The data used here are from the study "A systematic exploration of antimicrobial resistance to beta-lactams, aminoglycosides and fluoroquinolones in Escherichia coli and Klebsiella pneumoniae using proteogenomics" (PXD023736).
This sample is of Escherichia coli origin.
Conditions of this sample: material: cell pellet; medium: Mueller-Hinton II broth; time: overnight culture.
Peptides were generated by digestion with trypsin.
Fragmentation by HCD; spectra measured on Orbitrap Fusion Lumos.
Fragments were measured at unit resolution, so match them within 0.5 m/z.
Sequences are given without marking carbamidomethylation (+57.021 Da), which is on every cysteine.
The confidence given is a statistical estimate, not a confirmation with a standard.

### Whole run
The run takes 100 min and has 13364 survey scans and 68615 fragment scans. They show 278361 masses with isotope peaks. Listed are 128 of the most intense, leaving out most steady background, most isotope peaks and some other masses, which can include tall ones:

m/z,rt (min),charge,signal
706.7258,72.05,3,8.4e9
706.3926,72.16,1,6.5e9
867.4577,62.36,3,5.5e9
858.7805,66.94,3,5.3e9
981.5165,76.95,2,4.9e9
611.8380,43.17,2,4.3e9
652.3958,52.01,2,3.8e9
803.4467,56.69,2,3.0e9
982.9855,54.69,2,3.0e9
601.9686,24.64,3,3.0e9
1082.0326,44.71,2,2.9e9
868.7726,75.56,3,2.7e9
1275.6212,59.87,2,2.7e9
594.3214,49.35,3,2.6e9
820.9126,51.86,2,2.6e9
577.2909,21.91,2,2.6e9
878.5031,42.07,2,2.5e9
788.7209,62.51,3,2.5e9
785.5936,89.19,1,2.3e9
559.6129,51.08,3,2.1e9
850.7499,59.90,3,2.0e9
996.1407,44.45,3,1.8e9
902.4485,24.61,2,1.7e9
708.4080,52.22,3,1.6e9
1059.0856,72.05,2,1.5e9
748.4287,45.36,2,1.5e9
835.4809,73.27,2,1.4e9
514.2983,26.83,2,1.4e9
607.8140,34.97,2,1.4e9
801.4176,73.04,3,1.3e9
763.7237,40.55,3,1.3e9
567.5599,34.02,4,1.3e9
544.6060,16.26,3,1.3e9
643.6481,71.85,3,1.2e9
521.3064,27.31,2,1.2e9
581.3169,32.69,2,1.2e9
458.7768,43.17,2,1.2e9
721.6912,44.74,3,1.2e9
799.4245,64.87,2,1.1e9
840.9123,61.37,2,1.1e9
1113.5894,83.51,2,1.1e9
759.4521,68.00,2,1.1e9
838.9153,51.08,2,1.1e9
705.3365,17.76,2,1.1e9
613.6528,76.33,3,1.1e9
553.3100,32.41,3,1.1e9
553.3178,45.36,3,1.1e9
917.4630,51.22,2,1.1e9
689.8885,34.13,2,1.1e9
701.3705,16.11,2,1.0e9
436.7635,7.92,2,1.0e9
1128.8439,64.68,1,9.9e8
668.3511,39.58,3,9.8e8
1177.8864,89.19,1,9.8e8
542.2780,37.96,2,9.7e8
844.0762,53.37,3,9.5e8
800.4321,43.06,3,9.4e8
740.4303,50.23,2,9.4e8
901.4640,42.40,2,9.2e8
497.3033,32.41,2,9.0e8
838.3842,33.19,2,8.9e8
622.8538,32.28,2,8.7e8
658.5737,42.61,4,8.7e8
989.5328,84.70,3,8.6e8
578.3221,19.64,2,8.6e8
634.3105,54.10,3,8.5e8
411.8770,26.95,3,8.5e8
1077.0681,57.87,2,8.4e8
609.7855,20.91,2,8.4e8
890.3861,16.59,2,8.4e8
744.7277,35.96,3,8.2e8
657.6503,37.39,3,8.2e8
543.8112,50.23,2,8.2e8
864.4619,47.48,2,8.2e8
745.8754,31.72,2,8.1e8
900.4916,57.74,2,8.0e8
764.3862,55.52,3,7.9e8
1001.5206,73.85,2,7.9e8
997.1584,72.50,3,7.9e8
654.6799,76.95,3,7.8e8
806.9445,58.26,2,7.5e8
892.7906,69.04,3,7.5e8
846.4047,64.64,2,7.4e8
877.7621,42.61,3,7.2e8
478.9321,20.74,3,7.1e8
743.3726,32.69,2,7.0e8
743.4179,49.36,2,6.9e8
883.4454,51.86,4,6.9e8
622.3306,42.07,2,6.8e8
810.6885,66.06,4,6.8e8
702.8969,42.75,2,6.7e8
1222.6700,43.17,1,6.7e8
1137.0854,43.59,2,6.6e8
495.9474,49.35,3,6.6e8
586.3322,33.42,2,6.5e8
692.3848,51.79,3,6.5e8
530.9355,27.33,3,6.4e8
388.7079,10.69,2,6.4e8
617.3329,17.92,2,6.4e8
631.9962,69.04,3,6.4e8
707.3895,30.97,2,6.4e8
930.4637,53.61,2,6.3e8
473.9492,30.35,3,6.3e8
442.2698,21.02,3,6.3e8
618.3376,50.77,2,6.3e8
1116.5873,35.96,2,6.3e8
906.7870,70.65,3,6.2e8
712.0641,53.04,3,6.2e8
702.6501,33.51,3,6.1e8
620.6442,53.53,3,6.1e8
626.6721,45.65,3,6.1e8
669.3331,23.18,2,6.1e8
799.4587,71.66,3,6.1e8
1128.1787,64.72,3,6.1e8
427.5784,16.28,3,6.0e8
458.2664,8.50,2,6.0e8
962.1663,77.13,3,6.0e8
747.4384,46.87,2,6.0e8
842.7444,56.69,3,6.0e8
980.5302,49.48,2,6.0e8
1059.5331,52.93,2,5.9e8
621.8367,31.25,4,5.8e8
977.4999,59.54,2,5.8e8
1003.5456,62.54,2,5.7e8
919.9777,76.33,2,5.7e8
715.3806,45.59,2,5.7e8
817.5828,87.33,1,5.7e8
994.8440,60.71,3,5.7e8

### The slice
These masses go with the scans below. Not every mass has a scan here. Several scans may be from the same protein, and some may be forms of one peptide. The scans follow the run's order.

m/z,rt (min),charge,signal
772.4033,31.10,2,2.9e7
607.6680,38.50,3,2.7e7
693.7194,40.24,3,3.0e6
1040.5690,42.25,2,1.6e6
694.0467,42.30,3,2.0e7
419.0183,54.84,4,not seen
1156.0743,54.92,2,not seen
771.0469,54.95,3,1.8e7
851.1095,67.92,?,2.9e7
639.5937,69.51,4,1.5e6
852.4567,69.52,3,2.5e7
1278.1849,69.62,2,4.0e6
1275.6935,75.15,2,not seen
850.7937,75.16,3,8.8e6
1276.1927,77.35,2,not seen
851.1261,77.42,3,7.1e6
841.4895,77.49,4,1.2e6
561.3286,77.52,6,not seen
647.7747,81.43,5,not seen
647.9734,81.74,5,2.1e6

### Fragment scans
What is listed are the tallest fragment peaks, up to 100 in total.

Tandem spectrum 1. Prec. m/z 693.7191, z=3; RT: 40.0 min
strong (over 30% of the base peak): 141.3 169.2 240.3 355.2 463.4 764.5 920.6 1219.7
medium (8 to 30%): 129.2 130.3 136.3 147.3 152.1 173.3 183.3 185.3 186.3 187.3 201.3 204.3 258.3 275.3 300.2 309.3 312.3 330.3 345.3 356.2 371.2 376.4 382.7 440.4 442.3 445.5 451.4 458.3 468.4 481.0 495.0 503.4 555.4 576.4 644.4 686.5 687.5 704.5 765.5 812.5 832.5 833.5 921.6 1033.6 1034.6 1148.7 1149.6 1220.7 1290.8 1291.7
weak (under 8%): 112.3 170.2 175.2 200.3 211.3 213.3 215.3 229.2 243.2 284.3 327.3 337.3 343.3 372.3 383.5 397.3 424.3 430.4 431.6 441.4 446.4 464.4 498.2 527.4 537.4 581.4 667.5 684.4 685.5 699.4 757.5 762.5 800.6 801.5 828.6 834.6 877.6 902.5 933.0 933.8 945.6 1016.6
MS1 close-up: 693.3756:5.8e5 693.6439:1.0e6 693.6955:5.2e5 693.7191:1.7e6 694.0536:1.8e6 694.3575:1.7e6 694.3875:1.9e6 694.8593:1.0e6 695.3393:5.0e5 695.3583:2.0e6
Fragment annotation: 175.2 [y_1] | 152.1 [y_3^2+] | 667.5 [y_6] | 764.5 [y_7] | 382.7 [y_7^2+] | 877.6 [y_8] | 800.6 [y_15^2+] | 933.0 [y_18^2+] | 215.3 [b_2] | 312.3 [b_3] | 537.4 [b_6] | 762.5 [b_8] | 284.3 [a_3] | 136.3 [immonium Y] | 765.5 [y_7 13C]
Interpretation: LTPPAGKPMPIVIPSYNGAR, probability 0.90

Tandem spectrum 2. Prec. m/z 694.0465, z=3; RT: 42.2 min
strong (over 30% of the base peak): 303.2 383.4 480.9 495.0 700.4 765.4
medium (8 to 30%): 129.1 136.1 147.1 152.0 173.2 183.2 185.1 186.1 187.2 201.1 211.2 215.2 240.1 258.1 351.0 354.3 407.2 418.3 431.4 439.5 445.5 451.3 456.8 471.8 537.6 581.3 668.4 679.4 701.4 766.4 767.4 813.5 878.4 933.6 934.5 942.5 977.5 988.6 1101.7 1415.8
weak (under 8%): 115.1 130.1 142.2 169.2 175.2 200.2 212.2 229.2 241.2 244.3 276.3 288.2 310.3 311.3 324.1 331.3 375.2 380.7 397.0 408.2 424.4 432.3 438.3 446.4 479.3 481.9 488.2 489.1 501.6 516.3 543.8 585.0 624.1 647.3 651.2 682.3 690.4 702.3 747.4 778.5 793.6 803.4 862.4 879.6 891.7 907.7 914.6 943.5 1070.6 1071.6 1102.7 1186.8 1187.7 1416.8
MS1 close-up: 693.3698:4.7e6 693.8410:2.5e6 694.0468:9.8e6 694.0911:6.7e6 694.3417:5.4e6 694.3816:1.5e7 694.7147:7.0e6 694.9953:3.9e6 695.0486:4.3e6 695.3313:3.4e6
Against scan 1, the neutral mass is about 0.98 Da heavier. Shared peaks include scan 1's b_2, y_1 and y_3^2+.
Fragment annotation: 175.2 [y_1] | 303.2 [y_3] | 152.0 [y_3^2+] | 418.3 [y_4] | 581.3 [y_5] | 668.4 [y_6] | 765.4 [y_7] | 383.4 [y_7^2+] | 878.4 [y_8] | 977.5 [y_9] | 1415.8 [y_13] | 933.6 [y_18^2+] | 215.2 [b_2] | 229.2 [y_2-NH3] | 747.4 [y_7-H2O] | 647.3 [b_7-H2O] | 187.2 [a_2] | 136.1 [immonium Y] | 766.4 [y_7 13C] | 879.6 [y_8 13C] | 1416.8 [y_13 13C]
Interpretation: LTPPAGKPMPIVIPSYN(deam)GAR, probability 0.99

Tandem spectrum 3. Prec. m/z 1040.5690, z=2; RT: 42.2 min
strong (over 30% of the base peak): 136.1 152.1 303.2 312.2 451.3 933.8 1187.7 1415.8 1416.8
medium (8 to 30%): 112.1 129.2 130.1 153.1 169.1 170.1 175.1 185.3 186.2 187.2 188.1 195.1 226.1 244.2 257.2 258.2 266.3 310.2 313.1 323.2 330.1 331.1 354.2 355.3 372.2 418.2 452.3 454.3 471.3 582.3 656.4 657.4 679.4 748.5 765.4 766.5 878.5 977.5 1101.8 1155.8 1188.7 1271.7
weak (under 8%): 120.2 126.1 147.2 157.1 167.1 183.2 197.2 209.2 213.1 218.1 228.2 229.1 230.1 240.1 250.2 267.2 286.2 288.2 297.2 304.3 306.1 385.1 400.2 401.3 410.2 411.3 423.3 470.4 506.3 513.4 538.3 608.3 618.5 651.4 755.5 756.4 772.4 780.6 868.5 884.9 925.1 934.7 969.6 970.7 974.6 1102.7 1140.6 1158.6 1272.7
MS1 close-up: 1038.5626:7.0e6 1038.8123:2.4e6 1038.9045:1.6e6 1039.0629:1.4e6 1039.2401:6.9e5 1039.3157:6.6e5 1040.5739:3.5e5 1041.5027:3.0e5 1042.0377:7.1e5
The same neutral mass as scan 2, at another charge and at about the same time. Recurring here: that scan's y_1, y_3, y_4, y_7, y_8, y_9, y_13 and y_18^2+.
Fragment annotation: 175.1 [y_1] | 303.2 [y_3] | 418.2 [y_4] | 765.4 [y_7] | 878.5 [y_8] | 977.5 [y_9] | 1187.7 [y_11] | 1415.8 [y_13] | 772.4 [y_14^2+] | 933.8 [y_18^2+] | 312.2 [b_3] | 157.1 [y_1-H2O] | 228.2 [y_2-H2O] | 229.1 [y_2-NH3] | 286.2 [y_3-NH3] | 400.2 [y_4-H2O] | 197.2 [b_2-H2O] | 136.1 [immonium Y] | 766.5 [y_7 13C] | 1188.7 [y_11 13C] | 1416.8 [y_13 13C]
Interpretation: LTPPAGKPMPIVIPSYN(deam)GAR, probability 0.98

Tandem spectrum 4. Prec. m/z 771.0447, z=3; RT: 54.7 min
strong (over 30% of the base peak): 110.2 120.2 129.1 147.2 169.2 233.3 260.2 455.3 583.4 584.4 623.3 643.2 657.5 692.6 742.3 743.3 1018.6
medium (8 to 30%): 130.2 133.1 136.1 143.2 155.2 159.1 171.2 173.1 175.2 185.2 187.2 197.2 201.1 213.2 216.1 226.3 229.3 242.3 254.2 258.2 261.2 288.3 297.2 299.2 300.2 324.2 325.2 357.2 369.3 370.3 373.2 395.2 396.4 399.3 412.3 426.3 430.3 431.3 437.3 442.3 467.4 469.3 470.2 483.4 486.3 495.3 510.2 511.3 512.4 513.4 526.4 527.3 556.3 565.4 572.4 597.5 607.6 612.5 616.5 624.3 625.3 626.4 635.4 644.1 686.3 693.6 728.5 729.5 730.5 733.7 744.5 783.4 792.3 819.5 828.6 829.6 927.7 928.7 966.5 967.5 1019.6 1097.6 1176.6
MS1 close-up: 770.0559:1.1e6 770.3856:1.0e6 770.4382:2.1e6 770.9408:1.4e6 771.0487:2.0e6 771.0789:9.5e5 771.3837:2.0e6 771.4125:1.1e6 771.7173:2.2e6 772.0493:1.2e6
Fragment annotation: 147.2 [y_1] | 486.3 [y_4] | 583.4 [y_5] | 743.3 [y_6] | 1018.6 [y_9] | 229.3 [b_2] | 495.3 [b_4] | 623.3 [b_5] | 819.5 [b_7] | 966.5 [b_8] | 1097.6 [b_9] | 129.1 [y_1-H2O] | 258.2 [y_2-H2O] | 565.4 [y_5-H2O] | 201.1 [a_2] | 110.2 [immonium H] | 120.2 [immonium F] | 584.4 [y_5 13C] | 624.3 [b_5 13C] | 744.5 [y_6 13C] | 1019.6 [y_9 13C]
Interpretation: LDEHQPVFMPVGAFCPPLEK, probability 0.99

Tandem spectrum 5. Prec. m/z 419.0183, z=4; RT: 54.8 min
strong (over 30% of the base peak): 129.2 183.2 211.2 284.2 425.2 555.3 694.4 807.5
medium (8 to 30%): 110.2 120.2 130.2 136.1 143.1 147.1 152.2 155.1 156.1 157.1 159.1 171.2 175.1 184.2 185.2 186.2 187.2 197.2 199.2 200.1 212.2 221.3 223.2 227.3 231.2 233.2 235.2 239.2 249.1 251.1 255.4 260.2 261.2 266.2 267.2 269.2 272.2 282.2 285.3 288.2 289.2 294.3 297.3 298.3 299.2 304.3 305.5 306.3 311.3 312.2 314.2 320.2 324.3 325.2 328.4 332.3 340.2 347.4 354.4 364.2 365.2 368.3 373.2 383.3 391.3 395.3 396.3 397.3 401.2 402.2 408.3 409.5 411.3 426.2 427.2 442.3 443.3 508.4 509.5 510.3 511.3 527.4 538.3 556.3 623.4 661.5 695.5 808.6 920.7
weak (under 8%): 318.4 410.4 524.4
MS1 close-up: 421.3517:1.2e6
Fragment annotation: 147.1 [y_1] | 284.2 [y_2] | 397.3 [y_3] | 510.3 [y_4] | 623.4 [y_5] | 694.4 [y_6] | 807.5 [y_7] | 920.7 [y_8] | 509.5 [y_9^2+] | 442.3 [b_4] | 555.3 [b_5] | 266.2 [y_2-H2O] | 239.2 [b_2-H2O] | 538.3 [b_5-NH3] | 129.2 [b_2^2+ or y_1-H2O] | 443.3 [b_4 13C] | 511.3 [y_4 13C] | 556.3 [b_5 13C] | 808.6 [y_7 13C]
Interpretation: KQANLTPLLAILLHK, probability 0.99

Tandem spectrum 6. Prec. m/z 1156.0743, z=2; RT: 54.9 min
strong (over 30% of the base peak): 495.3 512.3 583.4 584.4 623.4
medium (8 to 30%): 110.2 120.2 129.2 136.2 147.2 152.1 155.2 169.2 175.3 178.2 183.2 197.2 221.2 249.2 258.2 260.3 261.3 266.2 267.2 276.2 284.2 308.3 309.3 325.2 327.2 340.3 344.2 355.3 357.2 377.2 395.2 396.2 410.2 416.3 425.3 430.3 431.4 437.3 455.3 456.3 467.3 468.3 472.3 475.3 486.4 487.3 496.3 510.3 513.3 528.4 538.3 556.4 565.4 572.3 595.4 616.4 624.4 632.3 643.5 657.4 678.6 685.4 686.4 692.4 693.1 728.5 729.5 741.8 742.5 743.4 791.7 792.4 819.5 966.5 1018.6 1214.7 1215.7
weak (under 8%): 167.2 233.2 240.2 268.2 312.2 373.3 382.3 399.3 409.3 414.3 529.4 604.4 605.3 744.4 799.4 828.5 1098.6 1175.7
Same neutral mass as scan 4, at another charge and at about the same time. The peaks in common include that scan's b_4, b_5, b_7, b_8, y_1, y_4, y_5 and y_9.
Fragment annotation: 147.2 [y_1] | 276.2 [y_2] | 486.4 [y_4] | 583.4 [y_5] | 1018.6 [y_9] | 1214.7 [y_11] | 495.3 [b_4] | 623.4 [b_5] | 819.5 [b_7] | 966.5 [b_8] | 129.2 [y_1-H2O] | 258.2 [y_2-H2O] | 565.4 [y_5-H2O] | 340.3 [b_3-H2O] | 467.3 [a_4] | 595.4 [a_5] | 692.4 [a_6] | 110.2 [immonium H] | 120.2 [immonium F] | 487.3 [y_4 13C] | 496.3 [b_4 13C] | 584.4 [y_5 13C] | 624.4 [b_5 13C] | 1215.7 [y_11 13C]
Interpretation: LDEHQPVFMPVGAFCPPLEK, probability 0.90

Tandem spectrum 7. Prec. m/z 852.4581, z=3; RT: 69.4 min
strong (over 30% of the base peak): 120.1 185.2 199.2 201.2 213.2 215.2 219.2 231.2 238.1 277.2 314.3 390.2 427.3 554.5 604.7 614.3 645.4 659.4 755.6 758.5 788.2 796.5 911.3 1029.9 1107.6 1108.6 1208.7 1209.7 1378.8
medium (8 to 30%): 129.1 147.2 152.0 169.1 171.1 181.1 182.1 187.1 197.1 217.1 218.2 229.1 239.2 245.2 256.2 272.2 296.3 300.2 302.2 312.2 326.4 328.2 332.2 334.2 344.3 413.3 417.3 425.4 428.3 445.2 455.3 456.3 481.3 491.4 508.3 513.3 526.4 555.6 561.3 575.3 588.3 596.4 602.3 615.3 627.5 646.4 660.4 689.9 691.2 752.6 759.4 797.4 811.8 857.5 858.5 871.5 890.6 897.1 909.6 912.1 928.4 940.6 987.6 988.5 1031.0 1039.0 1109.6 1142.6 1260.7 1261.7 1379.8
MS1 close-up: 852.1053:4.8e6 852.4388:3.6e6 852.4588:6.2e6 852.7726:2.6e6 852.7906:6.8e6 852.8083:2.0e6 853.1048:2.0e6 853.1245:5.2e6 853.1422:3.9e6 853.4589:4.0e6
Fragment annotation: 147.2 [y_1] | 218.2 [y_2] | 417.3 [y_4] | 602.3 [y_6] | 659.4 [y_7] | 796.5 [y_8] | 909.6 [y_9] | 455.3 [y_9^2+] | 1107.6 [y_11] | 554.5 [y_11^2+] | 1208.7 [y_12] | 604.7 [y_12^2+] | 1378.8 [y_14] | 689.9 [y_14^2+] | 755.6 [y_15^2+] | 213.2 [b_2] | 314.3 [b_3] | 201.2 [y_2-NH3] | 328.2 [y_3-H2O] | 296.3 [b_3-H2O] | 425.4 [b_4-H2O] | 526.4 [b_5-H2O] | 871.5 [b_16-H2O^2+] | 185.2 [a_2] | 120.1 [immonium F] | 660.4 [y_7 13C] | 797.4 [y_8 13C] | 1108.6 [y_11 13C] | 1209.7 [y_12 13C] | 1379.8 [y_14 13C]
Interpretation: VLTETIFELMGITPTLHGGQAQAK, probability 0.99

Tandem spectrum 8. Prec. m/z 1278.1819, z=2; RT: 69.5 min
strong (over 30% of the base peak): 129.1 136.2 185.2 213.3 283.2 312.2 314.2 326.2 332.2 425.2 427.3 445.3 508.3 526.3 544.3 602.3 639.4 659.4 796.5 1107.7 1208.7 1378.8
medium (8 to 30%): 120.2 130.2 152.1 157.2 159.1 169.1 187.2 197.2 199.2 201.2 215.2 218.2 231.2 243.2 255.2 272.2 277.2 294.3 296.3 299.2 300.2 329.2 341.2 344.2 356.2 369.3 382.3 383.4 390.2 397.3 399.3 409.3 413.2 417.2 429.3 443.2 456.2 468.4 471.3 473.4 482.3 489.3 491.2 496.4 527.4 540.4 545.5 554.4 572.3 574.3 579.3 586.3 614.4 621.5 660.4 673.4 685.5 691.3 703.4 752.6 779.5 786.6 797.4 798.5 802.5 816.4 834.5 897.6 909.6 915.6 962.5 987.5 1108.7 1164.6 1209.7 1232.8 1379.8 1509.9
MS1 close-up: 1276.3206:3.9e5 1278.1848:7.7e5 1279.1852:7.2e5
The same neutral mass as scan 7, in a different charge state and at about the same time. Shared peaks include scan 7's y_4, y_6, y_7, y_8, y_9, y_11, y_12 and y_14.
Fragment annotation: 218.2 [y_2] | 417.2 [y_4] | 602.3 [y_6] | 659.4 [y_7] | 796.5 [y_8] | 909.6 [y_9] | 1107.7 [y_11] | 1208.7 [y_12] | 1378.8 [y_14] | 1509.9 [y_15] | 213.3 [b_2] | 314.2 [b_3] | 443.2 [b_4] | 544.3 [b_5] | 129.1 [y_1-H2O] | 201.2 [y_2-NH3] | 329.2 [y_3-NH3] | 399.3 [y_4-H2O] | 296.3 [b_3-H2O] | 425.2 [b_4-H2O] | 526.3 [b_5-H2O] | 639.4 [b_6-H2O] | 786.6 [b_7-H2O] | 915.6 [b_8-H2O] | 185.2 [a_2] | 120.2 [immonium F] | 527.4 [b_5-H2O 13C] | 660.4 [y_7 13C] | 797.4 [y_8 13C] | 1108.7 [y_11 13C] | 1209.7 [y_12 13C] | 1379.8 [y_14 13C]
Interpretation: VLTETIFELMGITPTLHGGQAQAK, probability 0.99

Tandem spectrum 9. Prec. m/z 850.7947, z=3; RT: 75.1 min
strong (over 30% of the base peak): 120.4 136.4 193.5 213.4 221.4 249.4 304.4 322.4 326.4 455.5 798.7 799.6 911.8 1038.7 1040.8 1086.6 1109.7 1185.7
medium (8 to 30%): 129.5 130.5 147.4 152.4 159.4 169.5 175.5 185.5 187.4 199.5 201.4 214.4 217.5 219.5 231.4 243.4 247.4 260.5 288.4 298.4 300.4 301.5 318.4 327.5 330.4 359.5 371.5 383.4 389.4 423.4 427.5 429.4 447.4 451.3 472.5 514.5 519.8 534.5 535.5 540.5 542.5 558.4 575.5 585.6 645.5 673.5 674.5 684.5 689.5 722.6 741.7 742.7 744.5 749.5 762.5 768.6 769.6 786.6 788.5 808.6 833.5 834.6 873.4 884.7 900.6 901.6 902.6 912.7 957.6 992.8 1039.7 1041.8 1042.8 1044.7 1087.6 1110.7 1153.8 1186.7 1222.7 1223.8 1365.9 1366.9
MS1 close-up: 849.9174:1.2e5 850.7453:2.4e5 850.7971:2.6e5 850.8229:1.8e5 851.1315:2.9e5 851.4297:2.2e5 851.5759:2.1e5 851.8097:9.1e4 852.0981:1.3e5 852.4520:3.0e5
Fragment annotation: 288.4 [y_2] | 359.5 [y_3] | 472.5 [y_4] | 585.6 [y_5] | 684.5 [y_6] | 741.7 [y_7] | 371.5 [y_7^2+] | 798.7 [y_8] | 911.8 [y_9] | 1040.8 [y_10] | 1153.8 [y_11] | 1365.9 [y_13] | 542.5 [b_5] | 673.5 [b_6] | 786.6 [b_7] | 900.6 [b_8] | 957.6 [b_9] | 1086.6 [b_10] | 1185.7 [b_11] | 645.5 [a_6] | 674.5 [b_6 13C] | 742.7 [y_7 13C] | 799.6 [y_8 13C] | 912.7 [y_9 13C] | 1041.8 [y_10 13C] | 1087.6 [b_10 13C] | 1186.7 [b_11 13C] | 1366.9 [y_13 13C]
Interpretation: GLYAHMLNGEVPDLELGGVLIALR, probability 0.99

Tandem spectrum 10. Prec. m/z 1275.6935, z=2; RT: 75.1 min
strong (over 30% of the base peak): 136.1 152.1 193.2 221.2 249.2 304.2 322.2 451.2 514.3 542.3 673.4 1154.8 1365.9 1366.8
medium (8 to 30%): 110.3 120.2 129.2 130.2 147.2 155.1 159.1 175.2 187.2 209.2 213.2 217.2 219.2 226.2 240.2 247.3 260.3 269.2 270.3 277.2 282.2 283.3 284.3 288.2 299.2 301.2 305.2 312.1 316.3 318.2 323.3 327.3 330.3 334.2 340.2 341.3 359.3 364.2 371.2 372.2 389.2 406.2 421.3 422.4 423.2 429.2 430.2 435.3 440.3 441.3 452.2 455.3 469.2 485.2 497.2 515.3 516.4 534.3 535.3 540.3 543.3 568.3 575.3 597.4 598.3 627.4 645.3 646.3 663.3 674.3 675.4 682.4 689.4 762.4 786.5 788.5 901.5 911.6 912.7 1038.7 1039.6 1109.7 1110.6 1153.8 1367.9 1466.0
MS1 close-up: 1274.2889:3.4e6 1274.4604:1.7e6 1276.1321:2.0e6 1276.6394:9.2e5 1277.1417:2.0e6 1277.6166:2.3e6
The same neutral mass as scan 9, at another charge and at about the same time. Recurring here: scan 9's b_5, b_6, b_7, y_2, y_3, y_9, y_11 and y_13.
Fragment annotation: 175.2 [y_1] | 288.2 [y_2] | 359.3 [y_3] | 911.6 [y_9] | 1153.8 [y_11] | 1365.9 [y_13] | 334.2 [b_3] | 542.3 [b_5] | 673.4 [b_6] | 786.5 [b_7] | 455.3 [y_4-NH3] | 514.3 [a_5] | 645.3 [a_6] | 136.1 [immonium Y] | 674.3 [b_6 13C]
Interpretation: GLYAHMLNGEVPDLELGGVLIALR, probability 0.90

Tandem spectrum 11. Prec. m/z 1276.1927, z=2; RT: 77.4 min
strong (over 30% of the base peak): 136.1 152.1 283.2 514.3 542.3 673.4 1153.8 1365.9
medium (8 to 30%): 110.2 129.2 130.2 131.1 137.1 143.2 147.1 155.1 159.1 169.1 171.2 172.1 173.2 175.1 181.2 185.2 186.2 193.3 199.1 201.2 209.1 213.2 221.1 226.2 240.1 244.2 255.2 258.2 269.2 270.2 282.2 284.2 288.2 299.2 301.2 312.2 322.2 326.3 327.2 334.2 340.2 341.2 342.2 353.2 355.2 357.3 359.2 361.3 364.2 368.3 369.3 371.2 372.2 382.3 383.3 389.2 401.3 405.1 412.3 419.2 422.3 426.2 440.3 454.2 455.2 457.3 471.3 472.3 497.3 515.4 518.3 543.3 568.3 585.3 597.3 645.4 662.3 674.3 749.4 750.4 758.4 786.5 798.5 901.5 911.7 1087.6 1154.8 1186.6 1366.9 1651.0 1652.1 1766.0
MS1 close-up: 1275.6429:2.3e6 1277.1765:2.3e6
Relative to scan 10, this peptide measures about 1.00 Da heavier. The peaks in common include that scan's b_6, b_7, y_1, y_2, y_3, y_9, y_11 and y_13.
Fragment annotation: 175.1 [y_1] | 288.2 [y_2] | 359.2 [y_3] | 472.3 [y_4] | 585.3 [y_5] | 798.5 [y_8] | 911.7 [y_9] | 1153.8 [y_11] | 1365.9 [y_13] | 1651.0 [y_16] | 1766.0 [y_17] | 171.2 [b_2] | 334.2 [b_3] | 405.1 [b_4] | 542.3 [b_5] | 673.4 [b_6] | 786.5 [b_7] | 901.5 [b_8] | 1087.6 [b_10] | 1186.6 [b_11] | 341.2 [y_3-H2O] | 143.2 [a_2] | 514.3 [a_5] | 645.4 [a_6] | 758.4 [a_7] | 110.2 [immonium H] | 136.1 [immonium Y] | 543.3 [b_5 13C] | 674.3 [b_6 13C] | 1154.8 [y_11 13C] | 1366.9 [y_13 13C] | 1652.1 [y_16 13C]
Interpretation: GLYAHMLN(deam)GEVPDLELGGVLIALR, probability 0.90

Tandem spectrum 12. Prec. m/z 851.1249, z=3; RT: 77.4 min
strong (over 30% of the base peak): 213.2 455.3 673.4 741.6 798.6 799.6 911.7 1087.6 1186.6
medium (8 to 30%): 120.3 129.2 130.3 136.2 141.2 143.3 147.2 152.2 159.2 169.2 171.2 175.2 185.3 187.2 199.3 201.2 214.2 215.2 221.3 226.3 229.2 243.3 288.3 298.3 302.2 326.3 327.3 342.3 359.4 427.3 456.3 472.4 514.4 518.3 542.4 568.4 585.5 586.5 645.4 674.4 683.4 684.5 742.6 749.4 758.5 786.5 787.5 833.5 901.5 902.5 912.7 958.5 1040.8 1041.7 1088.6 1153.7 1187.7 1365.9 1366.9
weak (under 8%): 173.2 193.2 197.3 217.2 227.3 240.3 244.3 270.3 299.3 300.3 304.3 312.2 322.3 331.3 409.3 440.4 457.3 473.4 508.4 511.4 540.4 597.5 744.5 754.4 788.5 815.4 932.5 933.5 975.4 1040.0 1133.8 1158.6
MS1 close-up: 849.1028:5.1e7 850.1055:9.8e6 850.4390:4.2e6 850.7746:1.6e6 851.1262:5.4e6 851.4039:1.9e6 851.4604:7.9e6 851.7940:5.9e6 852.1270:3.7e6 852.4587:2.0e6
The same neutral mass as scan 11, in a different charge state and at about the same time. The peaks in common include scan 11's y_2, y_3, y_4, y_5, y_8, y_9, y_11 and y_13.
Fragment annotation: 175.2 [y_1] | 288.3 [y_2] | 359.4 [y_3] | 472.4 [y_4] | 585.5 [y_5] | 684.5 [y_6] | 741.6 [y_7] | 798.6 [y_8] | 911.7 [y_9] | 1040.8 [y_10] | 1153.7 [y_11] | 1365.9 [y_13] | 683.4 [y_13^2+] | 171.2 [b_2] | 542.4 [b_5] | 673.4 [b_6] | 786.5 [b_7] | 901.5 [b_8] | 958.5 [b_9] | 1087.6 [b_10] | 1186.6 [b_11] | 270.3 [y_2-H2O] | 342.3 [y_3-NH3] | 455.3 [y_4-NH3] | 143.3 [a_2] | 645.4 [a_6] | 758.5 [a_7] | 1158.6 [a_11] | 136.2 [immonium Y] | 456.3 [y_4-NH3 13C] | 473.4 [y_4 13C] | 586.5 [y_5 13C] | 674.4 [b_6 13C] | 742.6 [y_7 13C] | 787.5 [b_7 13C] | 799.6 [y_8 13C] | 912.7 [y_9 13C] | 1041.7 [y_10 13C] | 1088.6 [b_10 13C] | 1187.7 [b_11 13C] | 1366.9 [y_13 13C]
Interpretation: GLYAHMLN(deam)GEVPDLELGGVLIALR, probability 0.95

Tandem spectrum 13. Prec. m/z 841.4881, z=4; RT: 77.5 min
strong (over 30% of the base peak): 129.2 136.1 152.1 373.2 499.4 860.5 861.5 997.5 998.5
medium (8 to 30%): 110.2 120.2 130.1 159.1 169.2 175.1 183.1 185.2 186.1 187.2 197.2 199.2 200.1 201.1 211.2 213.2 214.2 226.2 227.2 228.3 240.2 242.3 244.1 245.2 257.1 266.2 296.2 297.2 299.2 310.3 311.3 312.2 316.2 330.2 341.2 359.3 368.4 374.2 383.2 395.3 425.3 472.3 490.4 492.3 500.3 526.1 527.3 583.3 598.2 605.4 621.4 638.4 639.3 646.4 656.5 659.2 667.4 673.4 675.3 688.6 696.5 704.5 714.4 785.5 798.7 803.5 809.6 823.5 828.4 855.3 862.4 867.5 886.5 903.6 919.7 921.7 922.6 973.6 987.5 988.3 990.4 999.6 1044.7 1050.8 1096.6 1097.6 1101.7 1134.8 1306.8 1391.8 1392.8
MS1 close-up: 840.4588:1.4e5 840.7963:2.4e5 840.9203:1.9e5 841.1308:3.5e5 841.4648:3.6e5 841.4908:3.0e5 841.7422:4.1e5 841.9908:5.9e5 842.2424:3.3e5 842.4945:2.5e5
Fragment annotation: 175.1 [y_1] | 373.2 [y_3] | 704.5 [y_6] | 803.5 [y_7] | 860.5 [y_8] | 997.5 [y_9] | 499.4 [y_9^2+] | 1096.6 [y_10] | 1391.8 [y_13] | 798.7 [y_15^2+] | 855.3 [y_16^2+] | 129.2 [b_2^2+] | 656.5 [b_6] | 490.4 [b_9^2+] | 1050.8 [b_10] | 526.1 [b_10^2+] | 240.2 [b_2-NH3] | 310.3 [b_3-H2O] | 638.4 [b_6-H2O] | 696.5 [y_13^2+ or y_19^3+] | 110.2 [immonium H] | 120.2 [immonium F] | 374.2 [y_3 13C] | 861.5 [y_8 13C] | 1097.6 [y_10 13C] | 1392.8 [y_13 13C]
Interpretation: KQANLTPLLAILLHKLGFPVVVHGVSEDPTR, probability 0.99

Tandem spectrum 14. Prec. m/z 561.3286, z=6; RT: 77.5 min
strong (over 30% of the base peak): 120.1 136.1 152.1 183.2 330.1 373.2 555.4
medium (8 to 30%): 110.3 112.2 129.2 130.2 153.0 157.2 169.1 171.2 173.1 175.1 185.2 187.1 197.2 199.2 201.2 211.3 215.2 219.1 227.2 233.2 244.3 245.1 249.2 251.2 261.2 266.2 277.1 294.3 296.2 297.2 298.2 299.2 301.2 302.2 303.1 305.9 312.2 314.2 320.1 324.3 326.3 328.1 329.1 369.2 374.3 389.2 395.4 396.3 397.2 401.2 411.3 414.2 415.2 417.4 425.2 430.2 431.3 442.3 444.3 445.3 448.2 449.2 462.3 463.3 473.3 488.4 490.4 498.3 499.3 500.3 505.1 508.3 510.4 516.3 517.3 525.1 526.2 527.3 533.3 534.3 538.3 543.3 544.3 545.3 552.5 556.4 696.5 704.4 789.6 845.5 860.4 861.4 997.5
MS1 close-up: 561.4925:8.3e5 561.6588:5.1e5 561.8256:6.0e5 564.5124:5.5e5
Same neutral mass as scan 13, in a different charge state and at about the same time. Shared peaks include that scan's b_2^2+, y_1, y_3, y_6, y_8 and y_9.
Fragment annotation: 175.1 [y_1] | 373.2 [y_3] | 704.4 [y_6] | 860.4 [y_8] | 997.5 [y_9] | 129.2 [b_2^2+] | 328.1 [b_3] | 442.3 [b_4] | 555.4 [b_5] | 157.2 [y_1-H2O] | 538.3 [b_5-NH3] | 120.1 [immonium F] | 374.3 [y_3 13C] | 556.4 [b_5 13C] | 861.4 [y_8 13C]
Interpretation: KQANLTPLLAILLHKLGFPVVVHGVSEDPTR, probability 0.99

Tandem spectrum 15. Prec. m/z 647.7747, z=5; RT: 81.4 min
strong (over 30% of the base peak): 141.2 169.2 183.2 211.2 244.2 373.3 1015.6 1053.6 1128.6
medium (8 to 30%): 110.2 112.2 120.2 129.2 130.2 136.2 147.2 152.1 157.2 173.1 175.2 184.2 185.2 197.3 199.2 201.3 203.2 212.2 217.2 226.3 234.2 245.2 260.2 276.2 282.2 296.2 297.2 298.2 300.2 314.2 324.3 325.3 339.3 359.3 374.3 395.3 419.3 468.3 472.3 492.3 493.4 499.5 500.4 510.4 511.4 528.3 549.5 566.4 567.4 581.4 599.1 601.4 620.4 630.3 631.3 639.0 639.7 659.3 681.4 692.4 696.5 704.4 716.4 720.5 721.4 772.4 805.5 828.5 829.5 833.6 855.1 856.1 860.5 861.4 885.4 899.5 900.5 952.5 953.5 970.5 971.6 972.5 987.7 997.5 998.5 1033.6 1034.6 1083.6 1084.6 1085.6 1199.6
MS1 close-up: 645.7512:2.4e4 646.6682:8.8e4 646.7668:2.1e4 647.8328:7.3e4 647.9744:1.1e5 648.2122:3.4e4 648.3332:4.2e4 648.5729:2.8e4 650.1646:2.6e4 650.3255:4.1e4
Against scan 13, the neutral mass is about 128.09 Da lighter. Shared peaks include scan 13's y_1, y_3, y_6, y_8, y_9 and y_16^2+. Moved by the same mass: that scan's b_6 to 528.3 (b_5 here).
Fragment annotation: 175.2 [y_1] | 276.2 [y_2] | 373.3 [y_3] | 704.4 [y_6] | 860.5 [y_8] | 997.5 [y_9] | 855.1 [y_16^2+] | 314.2 [b_3] | 528.3 [b_5] | 183.2 [b_2-NH3] | 296.2 [b_3-H2O] | 297.2 [b_3-NH3] | 720.5 [b_7-H2O] | 833.6 [b_8-H2O or y_23^3+] | 987.7 [y_18^2+ or b_28^3+] | 110.2 [immonium H] | 120.2 [immonium F] | 374.3 [y_3 13C] | 861.4 [y_8 13C] | 998.5 [y_9 13C]
Interpretation: QANLTPLLAILLHKLGFPVVVHGVSEDPTR, probability 0.99

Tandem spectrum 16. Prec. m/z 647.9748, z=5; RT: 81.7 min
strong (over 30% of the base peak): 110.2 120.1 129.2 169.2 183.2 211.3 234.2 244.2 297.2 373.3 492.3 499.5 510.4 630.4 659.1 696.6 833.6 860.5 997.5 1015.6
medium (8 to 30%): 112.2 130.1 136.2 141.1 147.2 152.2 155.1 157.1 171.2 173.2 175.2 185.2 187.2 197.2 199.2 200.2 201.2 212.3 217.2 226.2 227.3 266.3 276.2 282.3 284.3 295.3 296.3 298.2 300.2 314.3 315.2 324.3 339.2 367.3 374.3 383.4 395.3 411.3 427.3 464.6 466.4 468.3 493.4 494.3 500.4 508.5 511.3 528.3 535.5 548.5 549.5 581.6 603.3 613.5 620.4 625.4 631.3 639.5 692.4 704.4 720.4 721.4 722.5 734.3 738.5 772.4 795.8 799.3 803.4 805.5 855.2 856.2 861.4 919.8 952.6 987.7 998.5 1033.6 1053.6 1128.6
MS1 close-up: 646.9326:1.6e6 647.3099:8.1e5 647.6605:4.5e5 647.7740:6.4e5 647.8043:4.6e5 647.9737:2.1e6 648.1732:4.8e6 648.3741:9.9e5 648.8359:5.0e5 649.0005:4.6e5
Fragment annotation: 175.2 [y_1] | 276.2 [y_2] | 373.3 [y_3] | 704.4 [y_6] | 803.4 [y_7] | 860.5 [y_8] | 997.5 [y_9] | 499.5 [y_9^2+] | 855.2 [y_16^2+] | 987.7 [y_18^2+] | 659.1 [y_18^3+] | 314.3 [b_3] | 427.3 [b_4] | 528.3 [b_5] | 625.4 [b_6] | 738.5 [b_7] | 157.1 [y_1-H2O] | 510.4 [b_5-H2O] | 696.6 [y_19^3+ or y_13^2+] | 833.6 [y_23^3+ or b_8-H2O] | 110.2 [immonium H] | 120.1 [immonium F] | 374.3 [y_3 13C] | 861.4 [y_8 13C] | 998.5 [y_9 13C]
Interpretation: QANLTPLLAILLHKLGFPVVVHGVSEDPTR selected as M+1, probability 0.99

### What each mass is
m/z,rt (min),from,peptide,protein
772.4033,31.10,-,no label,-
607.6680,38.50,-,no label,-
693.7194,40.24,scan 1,LTPPAGKPMPIVIPSYNGAR,ybiB
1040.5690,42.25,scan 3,LTPPAGKPMPIVIPSYN(deam)GAR,ybiB
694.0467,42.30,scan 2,LTPPAGKPMPIVIPSYN(deam)GAR,ybiB
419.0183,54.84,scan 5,KQANLTPLLAILLHK,ybiB
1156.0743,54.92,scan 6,LDEHQPVFMPVGAFCPPLEK,ybiB
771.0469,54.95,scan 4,LDEHQPVFMPVGAFCPPLEK,ybiB
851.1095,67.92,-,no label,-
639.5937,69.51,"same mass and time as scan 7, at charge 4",VLTETIFELMGITPTLHGGQAQAK,ybiB
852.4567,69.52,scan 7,VLTETIFELMGITPTLHGGQAQAK,ybiB
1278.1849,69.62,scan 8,VLTETIFELMGITPTLHGGQAQAK,ybiB
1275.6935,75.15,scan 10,GLYAHMLNGEVPDLELGGVLIALR,ybiB
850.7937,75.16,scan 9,GLYAHMLNGEVPDLELGGVLIALR,ybiB
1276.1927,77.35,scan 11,GLYAHMLN(deam)GEVPDLELGGVLIALR,ybiB
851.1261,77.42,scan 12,GLYAHMLN(deam)GEVPDLELGGVLIALR,ybiB
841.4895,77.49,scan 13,KQANLTPLLAILLHKLGFPVVVHGVSEDPTR,ybiB
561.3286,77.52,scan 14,KQANLTPLLAILLHKLGFPVVVHGVSEDPTR,ybiB
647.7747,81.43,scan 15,QANLTPLLAILLHKLGFPVVVHGVSEDPTR,ybiB
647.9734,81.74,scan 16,QANLTPLLAILLHKLGFPVVVHGVSEDPTR selected as M+1,ybiB

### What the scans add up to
- Scans 1, 2, 3, 4, 5, 6, 7, 8, 9, 10, 11, 12, 13, 14, 15 and 16: 7 peptides of Uncharacterized protein YbiB (ybiB, P30177). These scans cover residues 27-50 and 73-167 of its 320 residues.